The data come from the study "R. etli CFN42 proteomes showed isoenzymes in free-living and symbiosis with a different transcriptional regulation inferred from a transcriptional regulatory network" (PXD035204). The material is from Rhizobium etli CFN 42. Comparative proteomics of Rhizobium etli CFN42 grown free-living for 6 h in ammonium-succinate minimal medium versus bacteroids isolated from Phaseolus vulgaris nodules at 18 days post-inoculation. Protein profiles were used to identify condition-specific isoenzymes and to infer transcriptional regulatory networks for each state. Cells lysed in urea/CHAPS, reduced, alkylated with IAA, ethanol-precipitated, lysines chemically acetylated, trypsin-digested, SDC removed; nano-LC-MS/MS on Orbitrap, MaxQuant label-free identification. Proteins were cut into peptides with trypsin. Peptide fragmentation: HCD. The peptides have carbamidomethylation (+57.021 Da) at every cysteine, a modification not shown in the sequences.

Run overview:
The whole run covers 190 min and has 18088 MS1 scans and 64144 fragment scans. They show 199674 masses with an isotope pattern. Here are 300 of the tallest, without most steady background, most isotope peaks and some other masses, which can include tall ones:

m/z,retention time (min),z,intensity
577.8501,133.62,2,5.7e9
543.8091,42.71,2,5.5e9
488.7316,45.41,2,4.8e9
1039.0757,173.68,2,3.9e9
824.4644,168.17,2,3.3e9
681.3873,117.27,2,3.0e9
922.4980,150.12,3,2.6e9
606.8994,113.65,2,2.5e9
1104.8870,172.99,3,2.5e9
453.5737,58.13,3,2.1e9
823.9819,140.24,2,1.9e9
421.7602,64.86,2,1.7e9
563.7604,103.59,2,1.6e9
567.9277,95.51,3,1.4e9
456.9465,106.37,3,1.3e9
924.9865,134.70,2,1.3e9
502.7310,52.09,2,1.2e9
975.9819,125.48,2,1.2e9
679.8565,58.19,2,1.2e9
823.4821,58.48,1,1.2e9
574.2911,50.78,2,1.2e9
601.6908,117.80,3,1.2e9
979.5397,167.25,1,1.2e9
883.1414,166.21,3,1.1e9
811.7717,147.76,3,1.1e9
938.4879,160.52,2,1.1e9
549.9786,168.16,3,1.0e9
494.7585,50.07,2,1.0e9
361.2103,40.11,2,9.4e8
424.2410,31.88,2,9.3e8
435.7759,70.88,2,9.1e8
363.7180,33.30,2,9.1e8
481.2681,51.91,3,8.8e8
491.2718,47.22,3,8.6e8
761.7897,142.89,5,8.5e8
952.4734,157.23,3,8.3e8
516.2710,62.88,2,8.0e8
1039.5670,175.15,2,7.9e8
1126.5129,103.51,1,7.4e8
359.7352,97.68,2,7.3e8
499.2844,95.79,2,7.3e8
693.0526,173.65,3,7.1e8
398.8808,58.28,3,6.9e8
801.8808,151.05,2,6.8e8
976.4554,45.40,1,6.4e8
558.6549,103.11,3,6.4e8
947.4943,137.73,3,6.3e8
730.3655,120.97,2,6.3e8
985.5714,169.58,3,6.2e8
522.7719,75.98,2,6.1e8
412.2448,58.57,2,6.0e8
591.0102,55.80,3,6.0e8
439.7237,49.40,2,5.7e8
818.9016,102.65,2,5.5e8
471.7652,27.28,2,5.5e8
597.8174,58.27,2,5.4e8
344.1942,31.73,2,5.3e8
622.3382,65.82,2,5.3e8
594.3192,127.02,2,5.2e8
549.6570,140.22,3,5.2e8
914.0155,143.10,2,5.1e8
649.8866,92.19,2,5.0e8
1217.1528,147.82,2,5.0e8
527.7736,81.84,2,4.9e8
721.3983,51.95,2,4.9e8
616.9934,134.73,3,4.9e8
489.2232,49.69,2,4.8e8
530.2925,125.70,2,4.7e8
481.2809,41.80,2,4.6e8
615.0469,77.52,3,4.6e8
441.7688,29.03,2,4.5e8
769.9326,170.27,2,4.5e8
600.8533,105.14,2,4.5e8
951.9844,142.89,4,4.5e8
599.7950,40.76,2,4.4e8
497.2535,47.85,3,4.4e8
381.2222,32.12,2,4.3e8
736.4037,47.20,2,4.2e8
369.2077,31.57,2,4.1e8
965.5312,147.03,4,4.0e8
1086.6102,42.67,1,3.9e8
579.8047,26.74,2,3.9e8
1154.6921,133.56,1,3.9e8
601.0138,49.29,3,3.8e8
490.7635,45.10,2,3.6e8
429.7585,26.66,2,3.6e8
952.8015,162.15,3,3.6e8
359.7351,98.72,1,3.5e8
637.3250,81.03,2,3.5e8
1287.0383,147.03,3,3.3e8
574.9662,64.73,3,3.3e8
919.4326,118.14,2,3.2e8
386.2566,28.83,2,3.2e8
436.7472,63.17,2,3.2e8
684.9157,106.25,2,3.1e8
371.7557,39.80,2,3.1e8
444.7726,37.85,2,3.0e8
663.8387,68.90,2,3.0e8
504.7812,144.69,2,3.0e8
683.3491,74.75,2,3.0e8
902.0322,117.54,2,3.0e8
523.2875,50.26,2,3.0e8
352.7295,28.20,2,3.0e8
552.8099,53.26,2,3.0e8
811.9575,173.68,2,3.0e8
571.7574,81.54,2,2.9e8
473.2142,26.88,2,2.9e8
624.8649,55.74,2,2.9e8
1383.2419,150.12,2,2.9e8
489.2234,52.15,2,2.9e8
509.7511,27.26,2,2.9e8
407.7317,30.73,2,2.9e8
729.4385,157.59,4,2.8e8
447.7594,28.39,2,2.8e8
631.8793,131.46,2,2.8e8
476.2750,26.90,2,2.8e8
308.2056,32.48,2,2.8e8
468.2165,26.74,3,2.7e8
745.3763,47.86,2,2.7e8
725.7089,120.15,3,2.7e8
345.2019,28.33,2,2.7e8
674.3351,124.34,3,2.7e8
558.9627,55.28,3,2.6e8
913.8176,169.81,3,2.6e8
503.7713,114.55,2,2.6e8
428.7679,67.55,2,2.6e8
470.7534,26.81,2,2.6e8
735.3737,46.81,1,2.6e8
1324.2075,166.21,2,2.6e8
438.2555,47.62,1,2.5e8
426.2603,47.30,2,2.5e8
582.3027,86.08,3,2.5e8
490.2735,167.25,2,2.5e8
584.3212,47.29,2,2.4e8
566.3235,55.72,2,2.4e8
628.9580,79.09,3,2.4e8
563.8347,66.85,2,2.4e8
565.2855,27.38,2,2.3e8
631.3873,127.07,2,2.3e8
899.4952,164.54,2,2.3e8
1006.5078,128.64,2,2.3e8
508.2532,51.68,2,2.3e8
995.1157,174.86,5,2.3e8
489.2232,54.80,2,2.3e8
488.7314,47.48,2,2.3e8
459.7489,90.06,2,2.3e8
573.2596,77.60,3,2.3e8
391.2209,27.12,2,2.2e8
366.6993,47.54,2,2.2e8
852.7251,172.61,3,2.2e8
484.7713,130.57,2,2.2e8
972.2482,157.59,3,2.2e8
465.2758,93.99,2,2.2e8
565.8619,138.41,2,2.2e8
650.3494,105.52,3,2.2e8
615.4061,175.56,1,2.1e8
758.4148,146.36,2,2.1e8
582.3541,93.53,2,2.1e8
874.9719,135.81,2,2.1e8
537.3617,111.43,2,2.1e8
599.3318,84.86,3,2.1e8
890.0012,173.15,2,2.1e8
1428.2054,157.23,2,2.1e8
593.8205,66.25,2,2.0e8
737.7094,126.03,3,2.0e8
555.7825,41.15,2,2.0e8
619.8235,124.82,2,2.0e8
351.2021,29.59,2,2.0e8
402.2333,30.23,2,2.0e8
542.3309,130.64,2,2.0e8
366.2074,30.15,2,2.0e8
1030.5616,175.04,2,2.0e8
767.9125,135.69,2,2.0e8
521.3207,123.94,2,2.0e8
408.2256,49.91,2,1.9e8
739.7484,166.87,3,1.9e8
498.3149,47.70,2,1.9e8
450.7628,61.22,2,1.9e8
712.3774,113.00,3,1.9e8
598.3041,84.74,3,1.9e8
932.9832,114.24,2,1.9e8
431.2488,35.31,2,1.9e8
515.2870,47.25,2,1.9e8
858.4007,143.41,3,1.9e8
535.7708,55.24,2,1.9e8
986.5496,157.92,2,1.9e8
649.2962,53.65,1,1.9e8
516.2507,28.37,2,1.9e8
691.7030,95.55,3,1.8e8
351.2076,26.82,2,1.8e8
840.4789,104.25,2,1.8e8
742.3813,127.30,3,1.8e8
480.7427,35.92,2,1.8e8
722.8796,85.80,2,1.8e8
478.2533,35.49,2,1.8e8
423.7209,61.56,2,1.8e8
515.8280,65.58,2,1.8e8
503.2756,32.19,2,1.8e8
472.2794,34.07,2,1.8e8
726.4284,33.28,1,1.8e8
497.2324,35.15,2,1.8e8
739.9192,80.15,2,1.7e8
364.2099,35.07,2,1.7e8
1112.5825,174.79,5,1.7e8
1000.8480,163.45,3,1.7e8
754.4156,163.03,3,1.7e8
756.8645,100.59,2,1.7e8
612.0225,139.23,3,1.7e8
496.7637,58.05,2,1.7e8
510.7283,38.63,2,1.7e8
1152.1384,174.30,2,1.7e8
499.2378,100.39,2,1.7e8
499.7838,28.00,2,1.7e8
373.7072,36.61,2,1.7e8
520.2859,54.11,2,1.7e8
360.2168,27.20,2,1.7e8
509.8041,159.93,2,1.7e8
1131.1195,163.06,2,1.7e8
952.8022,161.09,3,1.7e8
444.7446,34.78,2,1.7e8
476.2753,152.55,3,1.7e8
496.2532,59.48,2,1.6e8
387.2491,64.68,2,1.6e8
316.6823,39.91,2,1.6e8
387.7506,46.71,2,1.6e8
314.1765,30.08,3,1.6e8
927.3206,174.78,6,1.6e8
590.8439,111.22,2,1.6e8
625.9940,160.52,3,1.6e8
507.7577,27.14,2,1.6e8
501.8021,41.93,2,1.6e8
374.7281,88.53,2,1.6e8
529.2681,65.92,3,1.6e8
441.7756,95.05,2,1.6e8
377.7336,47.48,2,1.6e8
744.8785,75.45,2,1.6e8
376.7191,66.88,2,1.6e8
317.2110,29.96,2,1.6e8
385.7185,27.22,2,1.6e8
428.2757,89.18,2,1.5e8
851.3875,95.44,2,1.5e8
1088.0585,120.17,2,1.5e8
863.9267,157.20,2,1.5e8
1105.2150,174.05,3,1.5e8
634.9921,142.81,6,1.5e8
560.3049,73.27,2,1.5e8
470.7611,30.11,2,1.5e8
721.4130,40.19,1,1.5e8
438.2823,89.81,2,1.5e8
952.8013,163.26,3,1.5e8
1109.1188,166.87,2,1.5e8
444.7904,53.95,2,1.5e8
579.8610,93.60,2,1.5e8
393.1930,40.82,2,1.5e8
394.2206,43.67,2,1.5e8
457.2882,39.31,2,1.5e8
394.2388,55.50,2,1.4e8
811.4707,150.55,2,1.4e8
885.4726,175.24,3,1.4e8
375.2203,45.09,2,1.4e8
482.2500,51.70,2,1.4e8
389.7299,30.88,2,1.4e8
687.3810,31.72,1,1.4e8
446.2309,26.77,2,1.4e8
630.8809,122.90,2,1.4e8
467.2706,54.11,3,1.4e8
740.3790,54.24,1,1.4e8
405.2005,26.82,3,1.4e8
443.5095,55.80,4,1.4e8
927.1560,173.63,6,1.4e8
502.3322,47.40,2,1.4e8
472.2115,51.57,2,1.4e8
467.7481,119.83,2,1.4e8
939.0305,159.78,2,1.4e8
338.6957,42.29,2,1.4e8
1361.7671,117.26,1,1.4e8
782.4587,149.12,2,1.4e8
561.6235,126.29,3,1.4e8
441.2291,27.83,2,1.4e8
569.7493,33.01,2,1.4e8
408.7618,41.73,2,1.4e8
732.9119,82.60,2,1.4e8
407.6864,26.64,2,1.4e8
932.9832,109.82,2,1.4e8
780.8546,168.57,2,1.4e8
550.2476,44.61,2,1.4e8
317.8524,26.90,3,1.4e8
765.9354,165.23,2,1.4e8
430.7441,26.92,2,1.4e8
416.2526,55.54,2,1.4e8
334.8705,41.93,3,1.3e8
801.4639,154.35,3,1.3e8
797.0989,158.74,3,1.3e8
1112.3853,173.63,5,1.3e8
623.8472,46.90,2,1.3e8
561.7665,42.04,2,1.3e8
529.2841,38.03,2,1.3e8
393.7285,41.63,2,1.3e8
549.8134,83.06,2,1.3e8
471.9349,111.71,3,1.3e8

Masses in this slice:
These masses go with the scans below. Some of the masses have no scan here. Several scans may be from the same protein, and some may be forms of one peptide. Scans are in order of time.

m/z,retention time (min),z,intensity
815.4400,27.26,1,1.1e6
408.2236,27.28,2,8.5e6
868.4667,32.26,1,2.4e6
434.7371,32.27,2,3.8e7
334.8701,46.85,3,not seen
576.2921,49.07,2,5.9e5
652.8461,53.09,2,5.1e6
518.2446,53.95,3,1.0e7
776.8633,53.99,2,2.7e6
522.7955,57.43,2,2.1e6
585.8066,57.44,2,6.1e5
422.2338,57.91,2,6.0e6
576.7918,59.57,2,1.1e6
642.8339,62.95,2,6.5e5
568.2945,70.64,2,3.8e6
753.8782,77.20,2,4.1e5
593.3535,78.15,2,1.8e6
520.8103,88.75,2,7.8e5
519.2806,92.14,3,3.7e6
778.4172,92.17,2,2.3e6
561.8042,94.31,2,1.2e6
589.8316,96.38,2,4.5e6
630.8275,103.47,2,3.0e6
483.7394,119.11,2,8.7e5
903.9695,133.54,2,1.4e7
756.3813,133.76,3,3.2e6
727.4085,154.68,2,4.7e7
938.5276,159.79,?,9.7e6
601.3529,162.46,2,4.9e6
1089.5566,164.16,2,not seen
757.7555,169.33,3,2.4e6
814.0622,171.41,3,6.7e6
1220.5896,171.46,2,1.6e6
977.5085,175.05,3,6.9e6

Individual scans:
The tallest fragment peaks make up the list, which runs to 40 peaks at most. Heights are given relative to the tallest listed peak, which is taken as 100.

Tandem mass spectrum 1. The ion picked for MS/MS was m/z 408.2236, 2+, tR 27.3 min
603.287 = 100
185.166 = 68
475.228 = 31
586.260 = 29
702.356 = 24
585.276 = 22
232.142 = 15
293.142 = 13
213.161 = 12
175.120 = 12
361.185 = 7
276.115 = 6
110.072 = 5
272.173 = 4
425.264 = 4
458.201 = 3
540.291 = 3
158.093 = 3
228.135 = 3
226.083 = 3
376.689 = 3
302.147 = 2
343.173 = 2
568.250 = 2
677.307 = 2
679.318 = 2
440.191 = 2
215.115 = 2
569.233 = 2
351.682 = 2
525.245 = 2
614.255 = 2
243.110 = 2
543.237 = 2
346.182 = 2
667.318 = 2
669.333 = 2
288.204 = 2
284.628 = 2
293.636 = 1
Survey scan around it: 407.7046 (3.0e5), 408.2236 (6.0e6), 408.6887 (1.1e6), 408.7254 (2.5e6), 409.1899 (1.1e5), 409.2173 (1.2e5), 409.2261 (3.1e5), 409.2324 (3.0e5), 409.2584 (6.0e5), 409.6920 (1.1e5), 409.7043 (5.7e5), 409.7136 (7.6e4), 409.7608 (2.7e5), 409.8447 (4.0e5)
Matches:
1. LVQNEGR [99%]
Assigned peaks:
mz,ion
158.09,y(1)-NH3+
175.12,y(1)+
185.17,a(2)+
213.16,b(2)+
215.12,y(2)-NH3+
228.14,int(VQ)
232.14,y(2)+
243.11,int(QN)
293.14,y(5)-H2O++
293.64,y(5)-NH3++
302.15,y(5)++
343.17,y(3)-H2O+
351.68,y(6)++
361.19,y(3)+
458.20,y(4)-NH3+
475.23,y(4)+
585.28,y(5)-H2O+
586.26,y(5)-NH3+
603.29,y(5)+
702.36,y(6)+

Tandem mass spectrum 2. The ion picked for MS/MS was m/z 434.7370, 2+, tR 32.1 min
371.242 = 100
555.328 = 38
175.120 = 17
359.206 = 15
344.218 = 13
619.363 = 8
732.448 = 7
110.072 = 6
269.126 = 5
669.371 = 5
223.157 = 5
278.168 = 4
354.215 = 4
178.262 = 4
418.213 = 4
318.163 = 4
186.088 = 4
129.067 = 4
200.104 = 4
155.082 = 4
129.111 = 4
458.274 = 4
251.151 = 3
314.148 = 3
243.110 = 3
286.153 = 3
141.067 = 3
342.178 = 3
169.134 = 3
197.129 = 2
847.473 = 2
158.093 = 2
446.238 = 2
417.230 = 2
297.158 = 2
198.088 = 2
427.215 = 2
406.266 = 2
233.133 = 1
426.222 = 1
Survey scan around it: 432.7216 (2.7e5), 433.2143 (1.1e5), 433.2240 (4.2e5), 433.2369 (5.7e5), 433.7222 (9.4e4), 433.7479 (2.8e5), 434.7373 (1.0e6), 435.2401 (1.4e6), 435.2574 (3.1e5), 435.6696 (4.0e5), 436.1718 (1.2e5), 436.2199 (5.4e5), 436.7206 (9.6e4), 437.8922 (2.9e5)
Matches:
1. AGANPVPSR [99%]
Assigned peaks:
mz,ion
129.07,b(2)+
158.09,y(1)-NH3+
175.12,y(1)+
200.10,b(3)+
243.11,int(GAN)
278.17,y(5)++
286.15,a(4)+
314.15,b(4)+
342.18,y(3)-NH3+
359.21,y(3)+
426.22,p-NH3++
458.27,y(4)+
555.33,y(5)+
669.37,y(6)+

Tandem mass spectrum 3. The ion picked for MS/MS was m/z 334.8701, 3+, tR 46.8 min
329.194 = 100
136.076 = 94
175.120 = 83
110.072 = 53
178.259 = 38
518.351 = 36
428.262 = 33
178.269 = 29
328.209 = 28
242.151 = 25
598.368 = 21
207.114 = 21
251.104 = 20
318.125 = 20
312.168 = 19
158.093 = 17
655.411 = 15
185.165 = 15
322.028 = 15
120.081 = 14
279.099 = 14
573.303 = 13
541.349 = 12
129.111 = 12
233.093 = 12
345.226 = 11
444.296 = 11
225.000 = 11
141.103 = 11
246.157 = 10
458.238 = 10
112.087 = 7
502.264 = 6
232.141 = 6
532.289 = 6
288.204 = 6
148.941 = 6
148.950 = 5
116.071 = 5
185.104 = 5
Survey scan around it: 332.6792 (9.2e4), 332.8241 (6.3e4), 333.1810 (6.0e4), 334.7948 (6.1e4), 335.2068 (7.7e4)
Matches: no reliable match

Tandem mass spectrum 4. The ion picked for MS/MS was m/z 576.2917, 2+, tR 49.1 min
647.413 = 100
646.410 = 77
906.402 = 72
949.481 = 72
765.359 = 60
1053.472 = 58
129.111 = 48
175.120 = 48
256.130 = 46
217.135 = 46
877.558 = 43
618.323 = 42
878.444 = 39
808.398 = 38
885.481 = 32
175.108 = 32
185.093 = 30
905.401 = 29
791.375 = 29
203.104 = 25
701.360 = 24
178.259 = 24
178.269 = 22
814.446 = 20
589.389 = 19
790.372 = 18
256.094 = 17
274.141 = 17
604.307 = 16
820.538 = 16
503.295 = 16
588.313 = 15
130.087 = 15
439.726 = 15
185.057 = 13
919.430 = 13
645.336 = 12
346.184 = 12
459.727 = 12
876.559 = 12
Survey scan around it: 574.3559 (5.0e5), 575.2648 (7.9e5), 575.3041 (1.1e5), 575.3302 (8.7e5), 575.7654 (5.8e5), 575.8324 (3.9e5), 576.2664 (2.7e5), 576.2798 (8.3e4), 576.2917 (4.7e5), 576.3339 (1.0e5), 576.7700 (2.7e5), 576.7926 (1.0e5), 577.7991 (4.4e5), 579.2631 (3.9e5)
Matches:
1. TTALM(+15.99)DQSIR [99%]
Assigned peaks:
mz,ion
175.11,a(2)+
175.12,y(1)+
185.09,b(2)-H2O+
203.10,b(2)+
256.13,b(3)-H2O+
274.14,b(3)+
439.73,y(7)++
503.30,y(4)+
618.32,y(5)+
701.36,y(6)-CH4SO+
765.36,y(6)+
814.45,y(7)-CH4SO+
878.44,y(7)+
885.48,y(8)-CH4SO+
949.48,y(8)+

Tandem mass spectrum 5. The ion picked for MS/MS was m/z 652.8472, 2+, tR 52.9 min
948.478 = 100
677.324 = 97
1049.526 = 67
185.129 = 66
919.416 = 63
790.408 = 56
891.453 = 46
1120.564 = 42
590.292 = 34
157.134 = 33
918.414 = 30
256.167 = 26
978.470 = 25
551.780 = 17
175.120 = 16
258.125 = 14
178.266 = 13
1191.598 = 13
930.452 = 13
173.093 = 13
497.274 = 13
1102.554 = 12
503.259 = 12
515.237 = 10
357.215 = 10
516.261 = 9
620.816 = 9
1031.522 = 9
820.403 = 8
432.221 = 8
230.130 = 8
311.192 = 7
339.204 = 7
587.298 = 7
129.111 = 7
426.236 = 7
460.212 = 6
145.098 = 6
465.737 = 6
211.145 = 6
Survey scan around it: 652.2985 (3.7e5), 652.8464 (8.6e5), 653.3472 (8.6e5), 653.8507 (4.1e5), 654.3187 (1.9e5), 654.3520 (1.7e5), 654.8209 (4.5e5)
Matches:
1. LAATGTLSSAQER [99%]
Assigned peaks:
mz,ion
145.10,int(AT-CO)
157.13,a(2)+
173.09,int(AT)
175.12,y(1)+
185.13,b(2)+
256.17,b(3)+
339.20,b(4)-H2O+
357.22,b(4)+
432.22,y(3)+
465.74,y(9)-H2O++
497.27,b(6)-H2O+
503.26,y(4)+
516.26,y(10)-H2O++
551.78,y(11)-H2O++
587.30,y(12)-H2O++
590.29,y(5)+
677.32,y(6)+
790.41,y(7)+
891.45,y(8)+
948.48,y(9)+
1031.52,y(10)-H2O+
1049.53,y(10)+
1102.55,y(11)-H2O+
1120.56,y(11)+
1191.60,y(12)+

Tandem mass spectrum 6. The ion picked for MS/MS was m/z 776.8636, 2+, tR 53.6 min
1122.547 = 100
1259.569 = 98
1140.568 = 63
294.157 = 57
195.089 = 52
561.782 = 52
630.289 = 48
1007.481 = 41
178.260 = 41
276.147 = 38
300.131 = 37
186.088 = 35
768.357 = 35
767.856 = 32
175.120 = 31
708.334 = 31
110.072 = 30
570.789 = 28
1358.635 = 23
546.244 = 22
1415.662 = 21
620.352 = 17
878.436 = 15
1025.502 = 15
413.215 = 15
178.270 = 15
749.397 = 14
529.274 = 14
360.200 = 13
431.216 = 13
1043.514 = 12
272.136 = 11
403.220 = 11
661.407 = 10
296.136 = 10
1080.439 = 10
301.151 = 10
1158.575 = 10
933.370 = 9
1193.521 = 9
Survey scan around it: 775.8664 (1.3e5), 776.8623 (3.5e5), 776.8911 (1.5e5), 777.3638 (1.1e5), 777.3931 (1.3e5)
Matches:
1. HGVHDEEEFLGQR [99%]
Assigned peaks:
mz,ion
110.07,imm. H
175.12,y(1)+
186.09,int(GQ)
195.09,b(2)+
276.15,b(3)-H2O+
294.16,b(3)+
360.20,y(3)+
403.22,a(4)+
431.22,b(4)+
546.24,b(5)+
620.35,y(5)+
630.29,y(10)++
708.33,y(12)++
749.40,y(6)+
767.86,p-H2O++
768.36,p-NH3++
878.44,y(7)+
933.37,b(8)+
1007.48,y(8)+
1080.44,b(9)+
1193.52,b(10)+
1259.57,y(10)+
1358.64,y(11)+
1415.66,y(12)+

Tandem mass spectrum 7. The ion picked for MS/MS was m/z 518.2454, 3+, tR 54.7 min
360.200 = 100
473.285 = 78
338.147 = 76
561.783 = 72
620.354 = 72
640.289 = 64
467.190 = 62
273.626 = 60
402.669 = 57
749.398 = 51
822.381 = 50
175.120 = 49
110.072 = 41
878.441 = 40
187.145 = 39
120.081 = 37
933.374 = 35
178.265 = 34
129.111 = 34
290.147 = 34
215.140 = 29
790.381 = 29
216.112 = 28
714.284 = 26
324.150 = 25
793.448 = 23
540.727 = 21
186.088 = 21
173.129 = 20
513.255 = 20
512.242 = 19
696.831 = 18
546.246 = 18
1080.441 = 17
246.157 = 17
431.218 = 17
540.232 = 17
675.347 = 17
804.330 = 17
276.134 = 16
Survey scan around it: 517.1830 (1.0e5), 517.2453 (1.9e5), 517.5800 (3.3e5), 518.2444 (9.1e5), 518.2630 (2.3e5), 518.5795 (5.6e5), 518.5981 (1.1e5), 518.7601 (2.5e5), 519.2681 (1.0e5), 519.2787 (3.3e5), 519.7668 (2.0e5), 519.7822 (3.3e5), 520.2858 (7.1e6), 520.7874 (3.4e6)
Same neutral mass as scan 6, in a different charge state. Shared peaks include scan 6's b(5)+, b(8)+, b(9)+, y(1)+, y(3)+, y(5)+, y(6)+ and y(7)+.
Matches:
1. HGVHDEEEFLGQR [99%]
Assigned peaks:
mz,ion
110.07,imm. H
120.08,imm. F
175.12,y(1)+
186.09,int(GQ)
216.11,b(4)++
273.63,b(5)++
338.15,b(6)++
360.20,y(3)+
402.67,b(7)++
431.22,b(4)+
467.19,b(8)++
473.29,y(4)+
512.24,p-H2O+++
540.73,b(9)++
546.25,b(5)+
620.35,y(5)+
749.40,y(6)+
804.33,b(7)+
878.44,y(7)+
933.37,b(8)+
1080.44,b(9)+

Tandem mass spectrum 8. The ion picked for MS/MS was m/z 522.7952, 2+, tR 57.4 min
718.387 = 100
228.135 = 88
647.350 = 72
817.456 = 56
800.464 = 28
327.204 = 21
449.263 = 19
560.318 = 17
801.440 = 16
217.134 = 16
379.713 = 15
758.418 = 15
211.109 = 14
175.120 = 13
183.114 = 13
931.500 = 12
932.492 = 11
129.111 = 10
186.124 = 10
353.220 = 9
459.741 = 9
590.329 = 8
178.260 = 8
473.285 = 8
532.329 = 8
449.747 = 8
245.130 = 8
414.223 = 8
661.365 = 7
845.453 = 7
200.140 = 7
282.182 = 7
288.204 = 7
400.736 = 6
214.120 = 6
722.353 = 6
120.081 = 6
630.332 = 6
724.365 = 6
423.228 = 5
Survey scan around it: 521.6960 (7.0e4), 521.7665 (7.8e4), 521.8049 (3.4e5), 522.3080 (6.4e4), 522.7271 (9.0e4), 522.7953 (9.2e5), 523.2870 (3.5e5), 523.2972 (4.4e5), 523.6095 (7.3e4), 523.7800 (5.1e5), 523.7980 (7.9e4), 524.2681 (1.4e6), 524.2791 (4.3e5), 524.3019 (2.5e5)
Matches:
1. LNVASSAINR [99%]
Assigned peaks:
mz,ion
175.12,y(1)+
186.12,int(NV-CO)
200.14,a(2)+
211.11,b(2)-NH3+
214.12,int(NV)
228.14,b(2)+
327.20,b(3)+
473.29,y(4)+
560.32,y(5)+
647.35,y(6)+
718.39,y(7)+
817.46,y(8)+
931.50,y(9)+

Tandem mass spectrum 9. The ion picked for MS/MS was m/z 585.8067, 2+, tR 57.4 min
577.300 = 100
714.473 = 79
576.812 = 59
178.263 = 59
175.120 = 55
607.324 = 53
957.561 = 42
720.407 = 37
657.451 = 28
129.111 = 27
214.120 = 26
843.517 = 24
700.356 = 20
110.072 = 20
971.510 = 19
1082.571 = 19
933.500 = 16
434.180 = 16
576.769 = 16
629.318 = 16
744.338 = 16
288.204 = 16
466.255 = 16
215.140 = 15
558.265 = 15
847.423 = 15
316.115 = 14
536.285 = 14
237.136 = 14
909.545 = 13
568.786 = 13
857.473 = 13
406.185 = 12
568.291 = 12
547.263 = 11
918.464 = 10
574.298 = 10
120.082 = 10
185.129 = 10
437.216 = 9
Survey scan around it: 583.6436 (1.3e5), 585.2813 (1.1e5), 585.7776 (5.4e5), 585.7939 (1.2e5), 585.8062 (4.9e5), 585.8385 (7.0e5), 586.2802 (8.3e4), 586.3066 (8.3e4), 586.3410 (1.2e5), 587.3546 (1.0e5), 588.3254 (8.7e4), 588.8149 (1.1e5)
Matches:
1. QANHLAVFDR [99%]
Assigned peaks:
mz,ion
110.07,imm. H
120.08,imm. F
175.12,y(1)+
434.18,b(4)-NH3+
437.22,y(3)+
536.29,y(4)+
547.26,b(5)-NH3+
577.30,p-NH3++
607.32,y(5)+
720.41,y(6)+
857.47,y(7)+
971.51,y(8)+

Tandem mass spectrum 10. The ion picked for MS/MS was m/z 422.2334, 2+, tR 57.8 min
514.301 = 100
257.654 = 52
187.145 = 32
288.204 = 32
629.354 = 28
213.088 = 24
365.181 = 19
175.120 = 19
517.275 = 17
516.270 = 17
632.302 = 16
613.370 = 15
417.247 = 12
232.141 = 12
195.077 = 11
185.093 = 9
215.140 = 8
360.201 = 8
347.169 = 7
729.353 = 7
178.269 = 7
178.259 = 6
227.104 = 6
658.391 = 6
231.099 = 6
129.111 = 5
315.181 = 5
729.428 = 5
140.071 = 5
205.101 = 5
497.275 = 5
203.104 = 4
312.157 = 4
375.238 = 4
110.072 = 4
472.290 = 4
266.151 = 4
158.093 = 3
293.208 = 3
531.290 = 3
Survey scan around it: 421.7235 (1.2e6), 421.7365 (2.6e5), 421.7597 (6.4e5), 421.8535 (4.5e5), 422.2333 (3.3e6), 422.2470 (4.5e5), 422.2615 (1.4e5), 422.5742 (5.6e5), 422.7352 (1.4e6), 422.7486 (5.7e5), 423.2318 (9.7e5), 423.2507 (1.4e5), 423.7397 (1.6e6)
Matches:
1. ETVPELR [99%]
Assigned peaks:
mz,ion
158.09,y(1)-NH3+
175.12,y(1)+
203.10,a(2)+
213.09,b(2)-H2O+
227.10,int(PE)
231.10,b(2)+
257.65,y(4)++
288.20,y(2)+
312.16,b(3)-H2O+
417.25,y(3)+
497.28,y(4)-NH3+
514.30,y(4)+
613.37,y(5)+

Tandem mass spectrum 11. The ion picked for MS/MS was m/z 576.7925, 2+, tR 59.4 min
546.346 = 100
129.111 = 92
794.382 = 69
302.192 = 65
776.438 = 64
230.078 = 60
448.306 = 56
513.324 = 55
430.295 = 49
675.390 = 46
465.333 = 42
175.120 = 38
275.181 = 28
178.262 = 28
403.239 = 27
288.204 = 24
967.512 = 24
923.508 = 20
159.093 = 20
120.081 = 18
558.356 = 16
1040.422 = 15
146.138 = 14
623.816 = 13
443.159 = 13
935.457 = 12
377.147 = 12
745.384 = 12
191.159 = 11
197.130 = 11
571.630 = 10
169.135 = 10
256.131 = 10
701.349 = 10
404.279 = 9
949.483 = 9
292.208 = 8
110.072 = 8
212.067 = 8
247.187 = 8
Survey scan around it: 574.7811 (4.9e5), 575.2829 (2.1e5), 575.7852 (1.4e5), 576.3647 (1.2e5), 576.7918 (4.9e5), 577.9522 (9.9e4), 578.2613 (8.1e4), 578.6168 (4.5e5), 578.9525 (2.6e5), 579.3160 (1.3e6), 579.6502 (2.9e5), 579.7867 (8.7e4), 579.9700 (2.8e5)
Matches:
1. TTALM(+15.99)DQSIR at M+1 [40%]
Assigned peaks:
mz,ion
175.12,y(1)+
256.13,b(3)-H2O+
288.20,y(2)+
949.48,y(8)+

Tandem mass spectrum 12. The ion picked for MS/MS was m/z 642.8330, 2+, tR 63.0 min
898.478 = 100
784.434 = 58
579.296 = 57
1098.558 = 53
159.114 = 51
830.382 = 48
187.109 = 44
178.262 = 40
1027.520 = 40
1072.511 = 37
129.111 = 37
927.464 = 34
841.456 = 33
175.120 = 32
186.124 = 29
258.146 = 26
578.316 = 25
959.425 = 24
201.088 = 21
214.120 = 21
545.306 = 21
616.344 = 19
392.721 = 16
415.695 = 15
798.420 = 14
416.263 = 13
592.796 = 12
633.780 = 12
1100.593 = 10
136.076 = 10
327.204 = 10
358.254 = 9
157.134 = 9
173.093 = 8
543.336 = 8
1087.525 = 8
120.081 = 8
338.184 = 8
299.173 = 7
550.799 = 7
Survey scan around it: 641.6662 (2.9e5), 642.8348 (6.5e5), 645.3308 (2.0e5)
Matches:
1. SVAEGGPAAEAGLR [99%]
Assigned peaks:
mz,ion
159.11,a(2)+
173.09,int(AE-CO)
175.12,y(1)+
187.11,b(2)+
201.09,int(AE)
258.15,b(3)+
392.72,y(8)++
416.26,y(4)+
545.31,y(5)+
616.34,y(6)+
784.43,y(8)+
841.46,y(9)+
898.48,y(10)+
1027.52,y(11)+
1098.56,y(12)+

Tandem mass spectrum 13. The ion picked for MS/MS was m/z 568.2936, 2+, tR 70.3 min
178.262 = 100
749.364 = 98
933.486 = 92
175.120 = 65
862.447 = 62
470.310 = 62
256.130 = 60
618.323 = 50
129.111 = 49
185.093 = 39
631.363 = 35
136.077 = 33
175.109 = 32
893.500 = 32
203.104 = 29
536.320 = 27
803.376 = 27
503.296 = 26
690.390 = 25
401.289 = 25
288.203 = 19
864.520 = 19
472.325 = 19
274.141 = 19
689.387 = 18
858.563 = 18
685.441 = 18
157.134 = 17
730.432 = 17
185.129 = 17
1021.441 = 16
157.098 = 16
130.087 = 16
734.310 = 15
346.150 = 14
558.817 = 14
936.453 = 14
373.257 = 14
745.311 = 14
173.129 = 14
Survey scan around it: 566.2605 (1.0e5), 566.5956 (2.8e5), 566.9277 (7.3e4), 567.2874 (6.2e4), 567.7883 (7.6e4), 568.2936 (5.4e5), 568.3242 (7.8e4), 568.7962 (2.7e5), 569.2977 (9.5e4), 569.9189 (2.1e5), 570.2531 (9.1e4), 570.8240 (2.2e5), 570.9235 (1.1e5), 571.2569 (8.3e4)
Against scan 4, this peptide measures about 16.00 Da lighter. Recurring here: that scan's b(2)+, b(3)+, y(1)+, y(4)+ and y(5)+. Moved by the same mass: that scan's y(6)+ to 749.36, y(7)+ to 862.45, y(8)+ to 933.49.
Matches:
1. TTALMDQSIR [99%]
Assigned peaks:
mz,ion
157.13,int(AL-CO)
175.11,a(2)+
175.12,y(1)+
185.09,b(2)-H2O+
185.13,int(AL)
203.10,b(2)+
256.13,b(3)-H2O+
274.14,b(3)+
288.20,y(2)+
503.30,y(4)+
618.32,y(5)+
749.36,y(6)+
862.45,y(7)+
933.49,y(8)+

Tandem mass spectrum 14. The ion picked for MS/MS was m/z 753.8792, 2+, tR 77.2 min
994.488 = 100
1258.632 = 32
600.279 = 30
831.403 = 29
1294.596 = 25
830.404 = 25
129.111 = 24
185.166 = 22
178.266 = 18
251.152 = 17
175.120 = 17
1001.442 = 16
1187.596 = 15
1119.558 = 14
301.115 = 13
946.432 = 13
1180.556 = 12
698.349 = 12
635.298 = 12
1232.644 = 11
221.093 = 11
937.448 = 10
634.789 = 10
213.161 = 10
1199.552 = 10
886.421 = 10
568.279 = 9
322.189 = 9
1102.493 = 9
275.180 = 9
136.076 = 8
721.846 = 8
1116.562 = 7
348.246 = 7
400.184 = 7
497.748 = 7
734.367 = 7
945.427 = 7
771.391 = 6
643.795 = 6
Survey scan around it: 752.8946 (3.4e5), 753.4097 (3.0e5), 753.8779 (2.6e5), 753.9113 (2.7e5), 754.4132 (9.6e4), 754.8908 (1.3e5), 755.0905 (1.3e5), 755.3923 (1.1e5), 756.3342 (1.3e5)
Matches:
1. VINGEPYVTEETR [99%]
Assigned peaks:
mz,ion
136.08,imm. Y
175.12,y(1)+
185.17,a(2)+
213.16,b(2)+
301.12,int(NGE)
497.75,y(8)++
635.30,y(5)+
734.37,y(6)+
994.49,y(8)+
1180.56,y(10)+
1294.60,y(11)+

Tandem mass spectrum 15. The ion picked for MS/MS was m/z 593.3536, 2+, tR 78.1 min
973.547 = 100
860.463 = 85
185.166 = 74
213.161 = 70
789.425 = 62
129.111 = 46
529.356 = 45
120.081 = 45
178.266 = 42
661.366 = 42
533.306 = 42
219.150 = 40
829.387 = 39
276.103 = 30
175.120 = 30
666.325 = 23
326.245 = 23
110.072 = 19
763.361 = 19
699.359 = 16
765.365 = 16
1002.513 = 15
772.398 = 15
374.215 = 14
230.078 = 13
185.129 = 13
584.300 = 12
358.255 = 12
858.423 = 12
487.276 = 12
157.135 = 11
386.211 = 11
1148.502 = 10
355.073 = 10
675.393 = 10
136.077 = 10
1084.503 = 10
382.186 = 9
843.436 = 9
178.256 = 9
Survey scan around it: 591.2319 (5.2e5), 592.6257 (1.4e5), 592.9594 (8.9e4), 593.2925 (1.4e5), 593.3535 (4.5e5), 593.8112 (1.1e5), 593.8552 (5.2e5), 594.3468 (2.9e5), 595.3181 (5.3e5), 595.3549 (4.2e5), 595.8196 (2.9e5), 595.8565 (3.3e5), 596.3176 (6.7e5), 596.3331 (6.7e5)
Matches:
1. LVLAQQGTSLR [99%]
Assigned peaks:
mz,ion
157.14,int(LA-CO)
175.12,y(1)+
185.13,int(LA)
185.17,a(2)+
213.16,b(2)+
326.25,b(3)+
386.21,y(7)-H2O++
487.28,y(9)++
533.31,y(5)+
661.37,y(6)+
772.40,y(7)-NH3+
789.43,y(7)+
843.44,y(8)-NH3+
860.46,y(8)+
973.55,y(9)+

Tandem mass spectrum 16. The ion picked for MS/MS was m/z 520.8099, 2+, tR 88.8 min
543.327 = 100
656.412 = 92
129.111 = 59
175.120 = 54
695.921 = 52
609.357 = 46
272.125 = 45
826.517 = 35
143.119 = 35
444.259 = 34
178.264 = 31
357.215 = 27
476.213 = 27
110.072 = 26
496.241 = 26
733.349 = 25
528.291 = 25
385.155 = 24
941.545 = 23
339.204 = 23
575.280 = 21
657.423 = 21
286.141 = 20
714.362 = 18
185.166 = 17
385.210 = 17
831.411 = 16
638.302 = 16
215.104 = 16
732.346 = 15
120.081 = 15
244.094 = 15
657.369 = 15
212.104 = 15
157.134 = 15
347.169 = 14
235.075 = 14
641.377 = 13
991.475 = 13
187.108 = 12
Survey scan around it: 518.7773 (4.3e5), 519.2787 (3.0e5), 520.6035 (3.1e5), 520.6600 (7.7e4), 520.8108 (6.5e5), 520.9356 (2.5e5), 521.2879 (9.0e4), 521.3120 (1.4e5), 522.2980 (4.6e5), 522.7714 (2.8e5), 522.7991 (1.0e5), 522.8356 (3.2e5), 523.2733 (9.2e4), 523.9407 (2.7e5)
Matches:
1. VDGLIVTPAR [99%]
Assigned peaks:
mz,ion
175.12,y(1)+
187.11,a(2)+
215.10,b(2)+
272.13,b(3)+
286.14,int(DGL)
357.22,a(4)+
385.21,b(4)+
444.26,y(4)+
543.33,y(5)+
656.41,y(6)+
826.52,y(8)+
941.55,y(9)+

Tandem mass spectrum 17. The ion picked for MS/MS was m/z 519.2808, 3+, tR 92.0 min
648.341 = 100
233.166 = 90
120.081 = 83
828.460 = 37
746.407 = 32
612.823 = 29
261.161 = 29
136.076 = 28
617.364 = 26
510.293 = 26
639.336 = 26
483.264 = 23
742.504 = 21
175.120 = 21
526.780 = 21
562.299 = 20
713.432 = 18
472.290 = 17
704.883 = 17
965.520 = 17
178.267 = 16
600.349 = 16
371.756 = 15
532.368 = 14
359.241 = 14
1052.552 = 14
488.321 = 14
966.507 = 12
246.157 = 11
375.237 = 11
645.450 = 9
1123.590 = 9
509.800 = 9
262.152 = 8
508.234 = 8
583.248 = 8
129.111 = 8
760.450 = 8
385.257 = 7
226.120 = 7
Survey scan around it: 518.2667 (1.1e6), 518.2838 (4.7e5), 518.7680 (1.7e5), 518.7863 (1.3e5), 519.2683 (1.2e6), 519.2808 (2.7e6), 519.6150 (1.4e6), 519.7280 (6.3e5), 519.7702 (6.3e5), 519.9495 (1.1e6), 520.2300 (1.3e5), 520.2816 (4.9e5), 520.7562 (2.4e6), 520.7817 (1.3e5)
Matches:
1. FLATASHDLQSPLR [99%]
Assigned peaks:
mz,ion
120.08,imm. F
175.12,y(1)+
233.17,a(2)+
261.16,b(2)+
385.26,y(3)+
472.29,y(4)+
483.26,y(8)++
526.78,y(9)++
562.30,y(10)++
600.35,y(5)+
612.82,y(11)++
639.34,y(12)-H2O++
648.34,y(12)++
704.88,y(13)++
713.43,y(6)+
828.46,y(7)+
965.52,y(8)+
1052.55,y(9)+
1123.59,y(10)+

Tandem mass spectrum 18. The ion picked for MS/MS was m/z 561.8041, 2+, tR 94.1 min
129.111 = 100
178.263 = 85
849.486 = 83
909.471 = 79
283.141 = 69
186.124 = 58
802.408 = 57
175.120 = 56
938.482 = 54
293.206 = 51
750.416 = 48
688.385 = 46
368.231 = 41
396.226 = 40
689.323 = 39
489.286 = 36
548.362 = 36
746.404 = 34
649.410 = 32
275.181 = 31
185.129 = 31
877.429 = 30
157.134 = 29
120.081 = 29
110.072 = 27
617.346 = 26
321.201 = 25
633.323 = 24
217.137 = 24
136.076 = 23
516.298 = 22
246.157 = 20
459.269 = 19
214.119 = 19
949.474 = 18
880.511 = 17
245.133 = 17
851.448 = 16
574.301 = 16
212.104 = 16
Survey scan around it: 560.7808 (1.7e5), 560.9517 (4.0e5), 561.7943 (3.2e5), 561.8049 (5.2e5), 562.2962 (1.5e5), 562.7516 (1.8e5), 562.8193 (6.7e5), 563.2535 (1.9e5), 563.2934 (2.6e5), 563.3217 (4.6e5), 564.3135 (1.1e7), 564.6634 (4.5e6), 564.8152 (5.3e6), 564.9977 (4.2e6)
Matches:
1. LASYATPLMR [99%]
Assigned peaks:
mz,ion
136.08,imm. Y
157.13,a(2)+
175.12,y(1)+
185.13,b(2)+
516.30,y(4)+
617.35,y(5)+
688.39,y(6)+
851.45,y(7)+
938.48,y(8)+

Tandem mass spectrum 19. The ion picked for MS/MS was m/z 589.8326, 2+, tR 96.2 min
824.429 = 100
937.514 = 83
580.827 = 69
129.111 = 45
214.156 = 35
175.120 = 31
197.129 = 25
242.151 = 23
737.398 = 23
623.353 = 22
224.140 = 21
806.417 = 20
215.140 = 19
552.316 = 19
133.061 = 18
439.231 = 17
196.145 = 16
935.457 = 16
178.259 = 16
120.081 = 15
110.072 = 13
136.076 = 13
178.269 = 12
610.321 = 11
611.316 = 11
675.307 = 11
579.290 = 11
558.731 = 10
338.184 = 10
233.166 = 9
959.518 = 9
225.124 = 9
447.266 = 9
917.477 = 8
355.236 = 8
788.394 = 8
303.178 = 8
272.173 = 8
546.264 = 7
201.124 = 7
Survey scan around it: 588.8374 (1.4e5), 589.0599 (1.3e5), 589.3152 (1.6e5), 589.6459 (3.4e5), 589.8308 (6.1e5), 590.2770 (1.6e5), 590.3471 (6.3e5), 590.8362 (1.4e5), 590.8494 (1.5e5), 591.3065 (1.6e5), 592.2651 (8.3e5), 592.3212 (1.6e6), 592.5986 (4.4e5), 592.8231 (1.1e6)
Matches:
1. QLISNALTYR [99%]
Assigned peaks:
mz,ion
136.08,imm. Y
175.12,y(1)+
197.13,int(LT-H2O)
201.12,int(IS)
214.16,a(2)+
215.14,int(LT)
224.14,b(2)-H2O+
225.12,b(2)-NH3+
242.15,b(2)+
303.18,y(5)-H2O++
338.18,y(2)+
355.24,b(3)+
439.23,y(3)+
552.32,y(4)+
580.83,p-H2O++
610.32,b(6)-NH3+
623.35,y(5)+
737.40,y(6)+
806.42,y(7)-H2O+
824.43,y(7)+
937.51,y(8)+

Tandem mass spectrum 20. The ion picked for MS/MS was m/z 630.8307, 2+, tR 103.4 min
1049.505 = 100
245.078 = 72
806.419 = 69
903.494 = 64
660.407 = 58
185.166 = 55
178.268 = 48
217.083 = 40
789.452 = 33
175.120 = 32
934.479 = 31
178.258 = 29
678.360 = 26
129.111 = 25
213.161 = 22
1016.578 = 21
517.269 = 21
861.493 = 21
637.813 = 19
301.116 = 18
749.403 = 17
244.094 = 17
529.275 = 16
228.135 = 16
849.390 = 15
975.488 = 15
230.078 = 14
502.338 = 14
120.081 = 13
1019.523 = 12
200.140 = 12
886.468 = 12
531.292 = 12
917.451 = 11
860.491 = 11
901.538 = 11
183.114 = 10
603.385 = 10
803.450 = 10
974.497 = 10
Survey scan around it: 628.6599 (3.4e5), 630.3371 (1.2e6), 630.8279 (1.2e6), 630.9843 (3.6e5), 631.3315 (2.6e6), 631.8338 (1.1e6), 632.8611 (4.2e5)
Matches:
1. DELNEGTTLLR [90%]
Assigned peaks:
mz,ion
175.12,y(1)+
217.08,a(2)+
245.08,b(2)+
301.12,int(NEG)
502.34,y(4)+
603.39,y(5)+
660.41,y(6)+
789.45,y(7)+
886.47,y(8)-NH3+
903.49,y(8)+
1016.58,y(9)+
Likely co-fragmented peptide: VLDQGAFNLER (2+, m/z 631.33): b(2)+ 213.16, y(4)+ 531.29, y(5)+ 678.36, y(6)+ 749.40, y(7)+ 806.42, y(8)+ 934.48, y(9)+ 1049.51

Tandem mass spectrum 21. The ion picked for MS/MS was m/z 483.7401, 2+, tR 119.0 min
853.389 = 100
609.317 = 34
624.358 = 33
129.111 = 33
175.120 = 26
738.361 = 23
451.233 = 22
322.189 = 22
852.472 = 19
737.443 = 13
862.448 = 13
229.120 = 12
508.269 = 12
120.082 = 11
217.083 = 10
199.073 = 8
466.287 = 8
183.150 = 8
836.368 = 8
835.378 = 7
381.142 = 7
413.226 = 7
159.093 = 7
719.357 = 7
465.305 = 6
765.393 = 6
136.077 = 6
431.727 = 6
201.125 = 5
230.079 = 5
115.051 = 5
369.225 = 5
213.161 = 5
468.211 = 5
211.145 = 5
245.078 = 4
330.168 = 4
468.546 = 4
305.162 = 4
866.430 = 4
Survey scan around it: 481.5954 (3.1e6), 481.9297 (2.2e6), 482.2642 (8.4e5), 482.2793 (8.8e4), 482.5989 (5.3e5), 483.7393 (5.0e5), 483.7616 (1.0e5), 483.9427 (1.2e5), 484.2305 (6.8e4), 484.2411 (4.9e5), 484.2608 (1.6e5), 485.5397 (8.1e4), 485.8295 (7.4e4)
Matches:
1. LN(+0.98)ETWFR [99%]
Assigned peaks:
mz,ion
120.08,imm. F
159.09,imm. W
175.12,y(1)+
201.13,a(2)+
217.08,int(N(+0.98)E-CO)
229.12,b(2)+
245.08,int(N(+0.98)E)
305.16,y(4)++
322.19,y(2)+
330.17,a(3)+
508.27,y(3)+
609.32,y(4)+
738.36,y(5)+
835.38,y(6)-H2O+
836.37,y(6)-NH3+
853.39,y(6)+

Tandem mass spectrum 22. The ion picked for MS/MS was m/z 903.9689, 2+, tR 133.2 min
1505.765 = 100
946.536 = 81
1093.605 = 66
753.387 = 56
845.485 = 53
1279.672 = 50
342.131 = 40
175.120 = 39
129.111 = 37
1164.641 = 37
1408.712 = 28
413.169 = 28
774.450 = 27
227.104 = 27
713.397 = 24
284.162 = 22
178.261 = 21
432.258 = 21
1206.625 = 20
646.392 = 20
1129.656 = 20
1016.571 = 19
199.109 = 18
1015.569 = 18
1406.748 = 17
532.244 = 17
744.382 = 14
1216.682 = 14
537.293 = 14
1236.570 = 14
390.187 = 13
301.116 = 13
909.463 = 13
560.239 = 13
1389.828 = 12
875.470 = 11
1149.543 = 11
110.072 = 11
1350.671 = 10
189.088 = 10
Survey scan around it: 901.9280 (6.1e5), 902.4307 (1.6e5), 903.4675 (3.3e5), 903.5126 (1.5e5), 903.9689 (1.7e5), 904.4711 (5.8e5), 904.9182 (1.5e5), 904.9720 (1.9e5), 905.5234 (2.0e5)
Matches:
1. STIPEDAFTAQTLGTVR [99%]
Assigned peaks:
mz,ion
175.12,y(1)+
189.09,b(2)+
199.11,int(PE-CO)
227.10,int(PE)
284.16,b(3)-H2O+
342.13,int(PED)
413.17,int(PEDA)
432.26,y(4)+
560.24,int(PEDAF)
646.39,y(6)+
744.38,y(14)-H2O++
753.39,y(14)++
774.45,y(7)+
845.49,y(8)+
946.54,y(9)+
1093.61,y(10)+
1164.64,y(11)+
1279.67,y(12)+
1408.71,y(13)+
1505.77,y(14)+

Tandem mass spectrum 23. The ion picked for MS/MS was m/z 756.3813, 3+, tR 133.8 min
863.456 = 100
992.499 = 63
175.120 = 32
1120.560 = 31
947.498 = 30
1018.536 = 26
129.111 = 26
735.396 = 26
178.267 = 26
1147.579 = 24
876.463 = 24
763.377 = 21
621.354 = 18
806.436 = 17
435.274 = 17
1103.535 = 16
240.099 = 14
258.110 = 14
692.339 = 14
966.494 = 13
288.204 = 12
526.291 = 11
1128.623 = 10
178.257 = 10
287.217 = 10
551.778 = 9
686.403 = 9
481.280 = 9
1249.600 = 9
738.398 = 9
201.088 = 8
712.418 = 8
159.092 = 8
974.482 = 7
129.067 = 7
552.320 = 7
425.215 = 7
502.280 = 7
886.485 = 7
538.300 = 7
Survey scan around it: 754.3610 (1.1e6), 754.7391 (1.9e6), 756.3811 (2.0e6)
Matches:
1. SSSPPHVAIAAEQEGANWFIR [99%]
Assigned peaks:
mz,ion
129.07,int(GA)
159.09,imm. W
175.12,y(1)+
201.09,int(AE)
240.10,int(EQ-H2O)
258.11,int(EQ)
288.20,y(2)+
435.27,y(3)+
502.28,int(PPHVA)
551.78,y(9)-H2O++
621.35,y(4)+
692.34,b(7)+
735.40,y(5)+
763.38,b(8)+
806.44,y(6)+
863.46,y(7)+
876.46,b(9)+
947.50,b(10)+
974.48,y(8)-H2O+
992.50,y(8)+
1018.54,b(11)+
1103.54,y(9)-NH3+
1120.56,y(9)+
1147.58,b(12)+
1249.60,y(10)+

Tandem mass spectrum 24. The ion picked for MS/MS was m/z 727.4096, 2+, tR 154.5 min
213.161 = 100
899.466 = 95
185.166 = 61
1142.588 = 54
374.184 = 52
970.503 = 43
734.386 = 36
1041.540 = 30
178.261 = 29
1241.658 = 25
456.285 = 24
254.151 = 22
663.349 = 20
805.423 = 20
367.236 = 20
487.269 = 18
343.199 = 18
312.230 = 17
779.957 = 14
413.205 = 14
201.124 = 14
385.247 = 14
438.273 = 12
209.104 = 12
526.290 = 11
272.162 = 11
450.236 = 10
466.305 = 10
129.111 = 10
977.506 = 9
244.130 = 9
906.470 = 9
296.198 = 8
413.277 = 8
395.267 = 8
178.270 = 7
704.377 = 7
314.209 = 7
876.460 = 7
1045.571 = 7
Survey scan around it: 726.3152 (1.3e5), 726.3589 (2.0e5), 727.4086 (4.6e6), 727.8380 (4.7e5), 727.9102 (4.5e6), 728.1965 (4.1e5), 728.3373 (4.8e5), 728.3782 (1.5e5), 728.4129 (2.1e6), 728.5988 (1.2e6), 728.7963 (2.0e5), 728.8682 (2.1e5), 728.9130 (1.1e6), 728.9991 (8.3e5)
Matches:
1. VLVTAAPTDVIHAF [99%]
Assigned peaks:
mz,ion
185.17,a(2)+
201.12,int(VT)
209.10,int(HA)
213.16,b(2)+
244.13,int(TAA)
254.15,int(VTA-H2O)
272.16,int(VTA)
296.20,int(LVT-H2O)
312.23,b(3)+
314.21,int(LVT)
343.20,int(VTAA)
374.18,y(3)+
385.25,int(LVTA)
395.27,b(4)-H2O+
413.21,int(PTDV)
413.28,b(4)+
450.24,y(8)++
466.31,b(5)-H2O+
487.27,y(4)+
526.29,int(PTDVI)
663.35,int(PTDVIH)
899.47,y(8)+
970.50,y(9)+
1041.54,y(10)+
1142.59,y(11)+
1241.66,y(12)+

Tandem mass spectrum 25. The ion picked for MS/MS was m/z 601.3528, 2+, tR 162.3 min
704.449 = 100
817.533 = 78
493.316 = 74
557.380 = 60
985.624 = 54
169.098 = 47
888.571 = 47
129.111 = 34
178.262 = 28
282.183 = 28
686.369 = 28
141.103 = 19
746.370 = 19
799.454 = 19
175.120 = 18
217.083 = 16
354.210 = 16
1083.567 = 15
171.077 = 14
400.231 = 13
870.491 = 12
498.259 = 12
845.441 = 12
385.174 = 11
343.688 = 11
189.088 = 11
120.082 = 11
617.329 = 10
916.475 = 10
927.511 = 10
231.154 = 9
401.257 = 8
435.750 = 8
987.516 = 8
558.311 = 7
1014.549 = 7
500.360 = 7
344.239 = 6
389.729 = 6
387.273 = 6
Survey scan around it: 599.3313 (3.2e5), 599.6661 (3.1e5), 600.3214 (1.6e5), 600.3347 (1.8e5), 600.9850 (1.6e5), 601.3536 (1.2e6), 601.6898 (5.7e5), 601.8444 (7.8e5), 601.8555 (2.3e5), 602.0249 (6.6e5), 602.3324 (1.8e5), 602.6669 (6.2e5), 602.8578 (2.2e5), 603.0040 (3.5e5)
Matches:
1. TDPALFGLVLR [99%]
Assigned peaks:
mz,ion
120.08,imm. F
141.10,int(PA-CO)
169.10,int(PA)
175.12,y(1)+
189.09,a(2)+
217.08,b(2)+
282.18,int(PAL)
385.17,b(4)+
387.27,y(3)+
493.32,y(9)++
498.26,b(5)+
500.36,y(4)+
557.38,y(5)+
704.45,y(6)+
817.53,y(7)+
888.57,y(8)+
985.62,y(9)+

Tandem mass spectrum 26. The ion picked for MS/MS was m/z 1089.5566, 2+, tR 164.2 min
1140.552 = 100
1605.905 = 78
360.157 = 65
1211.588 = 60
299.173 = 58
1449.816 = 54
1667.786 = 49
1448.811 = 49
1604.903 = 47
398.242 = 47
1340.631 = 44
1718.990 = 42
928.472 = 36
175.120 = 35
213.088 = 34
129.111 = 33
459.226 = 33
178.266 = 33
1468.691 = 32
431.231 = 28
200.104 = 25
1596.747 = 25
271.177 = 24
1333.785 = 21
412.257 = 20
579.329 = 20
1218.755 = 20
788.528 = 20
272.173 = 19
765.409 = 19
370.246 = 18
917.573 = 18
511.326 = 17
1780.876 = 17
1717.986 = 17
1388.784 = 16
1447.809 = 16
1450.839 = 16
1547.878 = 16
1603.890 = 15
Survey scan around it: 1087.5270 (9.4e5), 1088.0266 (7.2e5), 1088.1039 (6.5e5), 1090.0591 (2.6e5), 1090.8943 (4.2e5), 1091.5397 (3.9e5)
Matches:
1. GAAVVIAQQEAPDYWGFSIR [99%]
Assigned peaks:
mz,ion
175.12,y(1)+
200.10,b(3)+
213.09,int(PD)
271.18,y(2)-NH3+
299.17,b(4)+
370.25,a(5)+
398.24,b(5)+
412.26,int(VIAQ)
511.33,b(6)+
579.33,y(5)+
765.41,y(6)+
928.47,y(7)+
1140.55,y(9)+
1211.59,y(10)+
1340.63,y(11)+
1468.69,y(12)+
1596.75,y(13)+
1667.79,y(14)+
1780.88,y(15)+

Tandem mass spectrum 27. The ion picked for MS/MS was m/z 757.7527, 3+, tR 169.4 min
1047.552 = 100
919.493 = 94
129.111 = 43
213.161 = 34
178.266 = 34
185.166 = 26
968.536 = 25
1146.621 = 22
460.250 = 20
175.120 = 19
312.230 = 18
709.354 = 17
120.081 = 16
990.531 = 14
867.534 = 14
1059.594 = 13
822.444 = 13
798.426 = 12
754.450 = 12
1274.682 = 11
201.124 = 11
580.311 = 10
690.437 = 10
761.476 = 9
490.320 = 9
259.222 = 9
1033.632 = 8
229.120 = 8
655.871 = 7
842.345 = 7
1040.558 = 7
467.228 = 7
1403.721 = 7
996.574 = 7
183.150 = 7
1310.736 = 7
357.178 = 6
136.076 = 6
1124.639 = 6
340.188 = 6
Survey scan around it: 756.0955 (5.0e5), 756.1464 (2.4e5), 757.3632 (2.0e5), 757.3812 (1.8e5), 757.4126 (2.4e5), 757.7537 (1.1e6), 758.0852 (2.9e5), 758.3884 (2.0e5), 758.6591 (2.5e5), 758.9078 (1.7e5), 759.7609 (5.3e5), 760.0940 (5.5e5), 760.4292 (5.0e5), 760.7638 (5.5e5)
Matches:
1. IVVLSAGNIEQVGAPLELYER at M+1 [90%]
Assigned peaks:
mz,ion
136.08,imm. Y
175.12,y(1)+
185.17,a(2)+
201.12,int(LS)
213.16,b(2)+
312.23,b(3)+
340.19,int(PLE)
357.18,int(NIE)
460.25,y(7)++
467.23,y(3)+
580.31,y(4)+
709.35,y(5)+
754.45,b(8)+
822.44,y(6)+
867.53,b(9)+
919.49,y(7)+
990.53,y(8)+
996.57,b(10)+
1047.55,y(9)+
1124.64,b(11)+
1146.62,y(10)+
1274.68,y(11)+
1403.72,y(12)+

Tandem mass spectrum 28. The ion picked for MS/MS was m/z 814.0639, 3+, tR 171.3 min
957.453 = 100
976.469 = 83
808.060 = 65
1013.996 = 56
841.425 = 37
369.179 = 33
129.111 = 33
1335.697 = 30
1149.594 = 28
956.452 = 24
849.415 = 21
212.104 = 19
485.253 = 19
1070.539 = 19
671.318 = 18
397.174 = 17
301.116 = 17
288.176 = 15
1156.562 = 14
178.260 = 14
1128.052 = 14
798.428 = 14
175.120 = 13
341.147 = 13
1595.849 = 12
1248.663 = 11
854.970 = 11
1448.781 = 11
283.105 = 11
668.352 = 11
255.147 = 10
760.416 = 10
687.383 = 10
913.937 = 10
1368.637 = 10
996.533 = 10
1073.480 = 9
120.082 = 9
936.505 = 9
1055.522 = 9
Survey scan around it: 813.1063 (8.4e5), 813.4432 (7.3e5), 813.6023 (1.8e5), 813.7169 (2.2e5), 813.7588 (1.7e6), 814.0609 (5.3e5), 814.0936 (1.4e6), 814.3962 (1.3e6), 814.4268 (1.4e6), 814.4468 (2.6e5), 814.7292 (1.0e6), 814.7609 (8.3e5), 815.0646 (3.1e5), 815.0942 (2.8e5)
Matches:
1. QGDIISEIRDEEVDGLADFYR [99%]
Assigned peaks:
mz,ion
120.08,imm. F
175.12,y(1)+
283.11,b(3)-H2O+
301.12,b(3)+
397.17,b(4)-NH3+
485.25,y(3)+
671.32,y(5)+
808.06,p-H2O+++
841.43,y(7)+
849.42,y(14)++
913.94,y(15)++
956.45,y(8)+
957.45,y(16)++
1014.00,y(17)++
1055.52,y(9)+
1070.54,y(18)++
1128.05,y(19)++
1156.56,y(20)++
1368.64,b(12)-NH3+

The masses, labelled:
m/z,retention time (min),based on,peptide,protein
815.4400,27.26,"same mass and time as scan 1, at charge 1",LVQNEGR,rpoD
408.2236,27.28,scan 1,LVQNEGR,rpoD
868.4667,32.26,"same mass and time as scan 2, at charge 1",AGANPVPSR,ctaC
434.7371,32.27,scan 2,AGANPVPSR,ctaC
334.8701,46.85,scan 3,unlabelled,-
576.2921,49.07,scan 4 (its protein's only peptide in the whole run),TTALM(+15.99)DQSIR,Ubiquinone biosynthesis hydroxylase protein (A0AAN1BGH4) (rests on one peptide)
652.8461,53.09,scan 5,LAATGTLSSAQER,rpoD
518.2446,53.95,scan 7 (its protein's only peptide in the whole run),HGVHDEEEFLGQR,folB (rests on one peptide)
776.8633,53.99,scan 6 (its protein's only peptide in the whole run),HGVHDEEEFLGQR,folB (rests on one peptide)
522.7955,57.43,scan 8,LNVASSAINR,HTH-type transcriptional regulator TtuA (Q2K8K5)
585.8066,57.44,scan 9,QANHLAVFDR,"Probable transcriptional regulator protein, IclR family (Q2JZW6)"
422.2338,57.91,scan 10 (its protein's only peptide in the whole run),ETVPELR,appF (rests on one peptide)
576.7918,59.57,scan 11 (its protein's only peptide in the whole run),TTALM(+15.99)DQSIR at M+1 (only a guess),"Ubiquinone biosynthesis hydroxylase protein (A0AAN1BGH4), if the peptide is right (rests on one peptide)"
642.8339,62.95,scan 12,SVAEGGPAAEAGLR,Probable serine protease protein (Q2KAQ8)
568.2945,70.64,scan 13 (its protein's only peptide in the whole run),TTALMDQSIR,Ubiquinone biosynthesis hydroxylase protein (A0AAN1BGH4) (rests on one peptide)
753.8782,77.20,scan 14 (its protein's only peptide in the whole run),VINGEPYVTEETR,"Transcriptional regulator protein, LacI family (Q2K0Z9) (rests on one peptide)"
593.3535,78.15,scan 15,LVLAQQGTSLR,HTH-type transcriptional regulator TtuA (Q2K8K5)
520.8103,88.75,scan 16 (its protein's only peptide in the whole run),VDGLIVTPAR,"Probable transcriptional regulator protein, LacI family (Q2JZ40) (rests on one peptide)"
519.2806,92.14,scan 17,FLATASHDLQSPLR,histidine kinase (Q2KCJ0)
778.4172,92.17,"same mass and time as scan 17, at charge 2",FLATASHDLQSPLR,histidine kinase (Q2KCJ0)
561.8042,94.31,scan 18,LASYATPLMR,"Probable transcriptional regulator protein, IclR family (Q2JZW6)"
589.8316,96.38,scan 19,QLISNALTYR,histidine kinase (Q2KCJ0)
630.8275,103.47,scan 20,DELNEGTTLLR,rpoD
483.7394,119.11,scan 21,LN(+0.98)ETWFR,ctaC
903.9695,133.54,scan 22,STIPEDAFTAQTLGTVR,Probable serine protease protein (Q2KAQ8)
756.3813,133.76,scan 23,SSSPPHVAIAAEQEGANWFIR,histidine kinase (Q2KCJ0)
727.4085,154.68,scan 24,VLVTAAPTDVIHAF,ctaC
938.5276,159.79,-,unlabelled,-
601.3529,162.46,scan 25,TDPALFGLVLR,histidine kinase (Q2KCJ0)
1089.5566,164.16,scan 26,GAAVVIAQQEAPDYWGFSIR,"Probable transcriptional regulator protein, IclR family (Q2JZW6)"
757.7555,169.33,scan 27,IVVLSAGNIEQVGAPLELYER at M+1,aglK
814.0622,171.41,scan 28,QGDIISEIRDEEVDGLADFYR,Probable serine protease protein (Q2KAQ8)
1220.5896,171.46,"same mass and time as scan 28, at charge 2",QGDIISEIRDEEVDGLADFYR,Probable serine protease protein (Q2KAQ8)
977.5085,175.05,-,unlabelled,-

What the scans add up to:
- Scans 1, 5 and 20: 3 peptides of RNA polymerase sigma factor RpoD (rpoD, Q2K619). These scans cover residues 183-193, 303-315 and 352-358 of its 685 residues.
- Scans 2, 21 and 24: 3 peptides of Cytochrome c oxidase subunit 2 (ctaC, Q2KBM3). These scans cover residues 74-82, 190-203 and 219-225 of its 294 residues.
- Scans 8 and 15: 2 peptides of HTH-type transcriptional regulator TtuA (RHE_CH02047, Q2K8K5). These scans cover residues 26-35 and 192-202 of its 316 residues.
- Scans 9, 18 and 26: 3 peptides of Probable transcriptional regulator protein, IclR family (RHE_PE00432, Q2JZW6). These scans cover residues 87-96 and 104-133 of its 261 residues.
- Scans 12, 22 and 28: 3 peptides of Probable serine protease protein (RHE_CH01273, Q2KAQ8). These scans cover residues 15-31 and 225-259 of its 301 residues.
- Scans 17, 19, 23 and 25: 4 peptides of histidine kinase (RHE_CH00630, Q2KCJ0). These scans cover residues 24-37 and 128-169 of its 240 residues.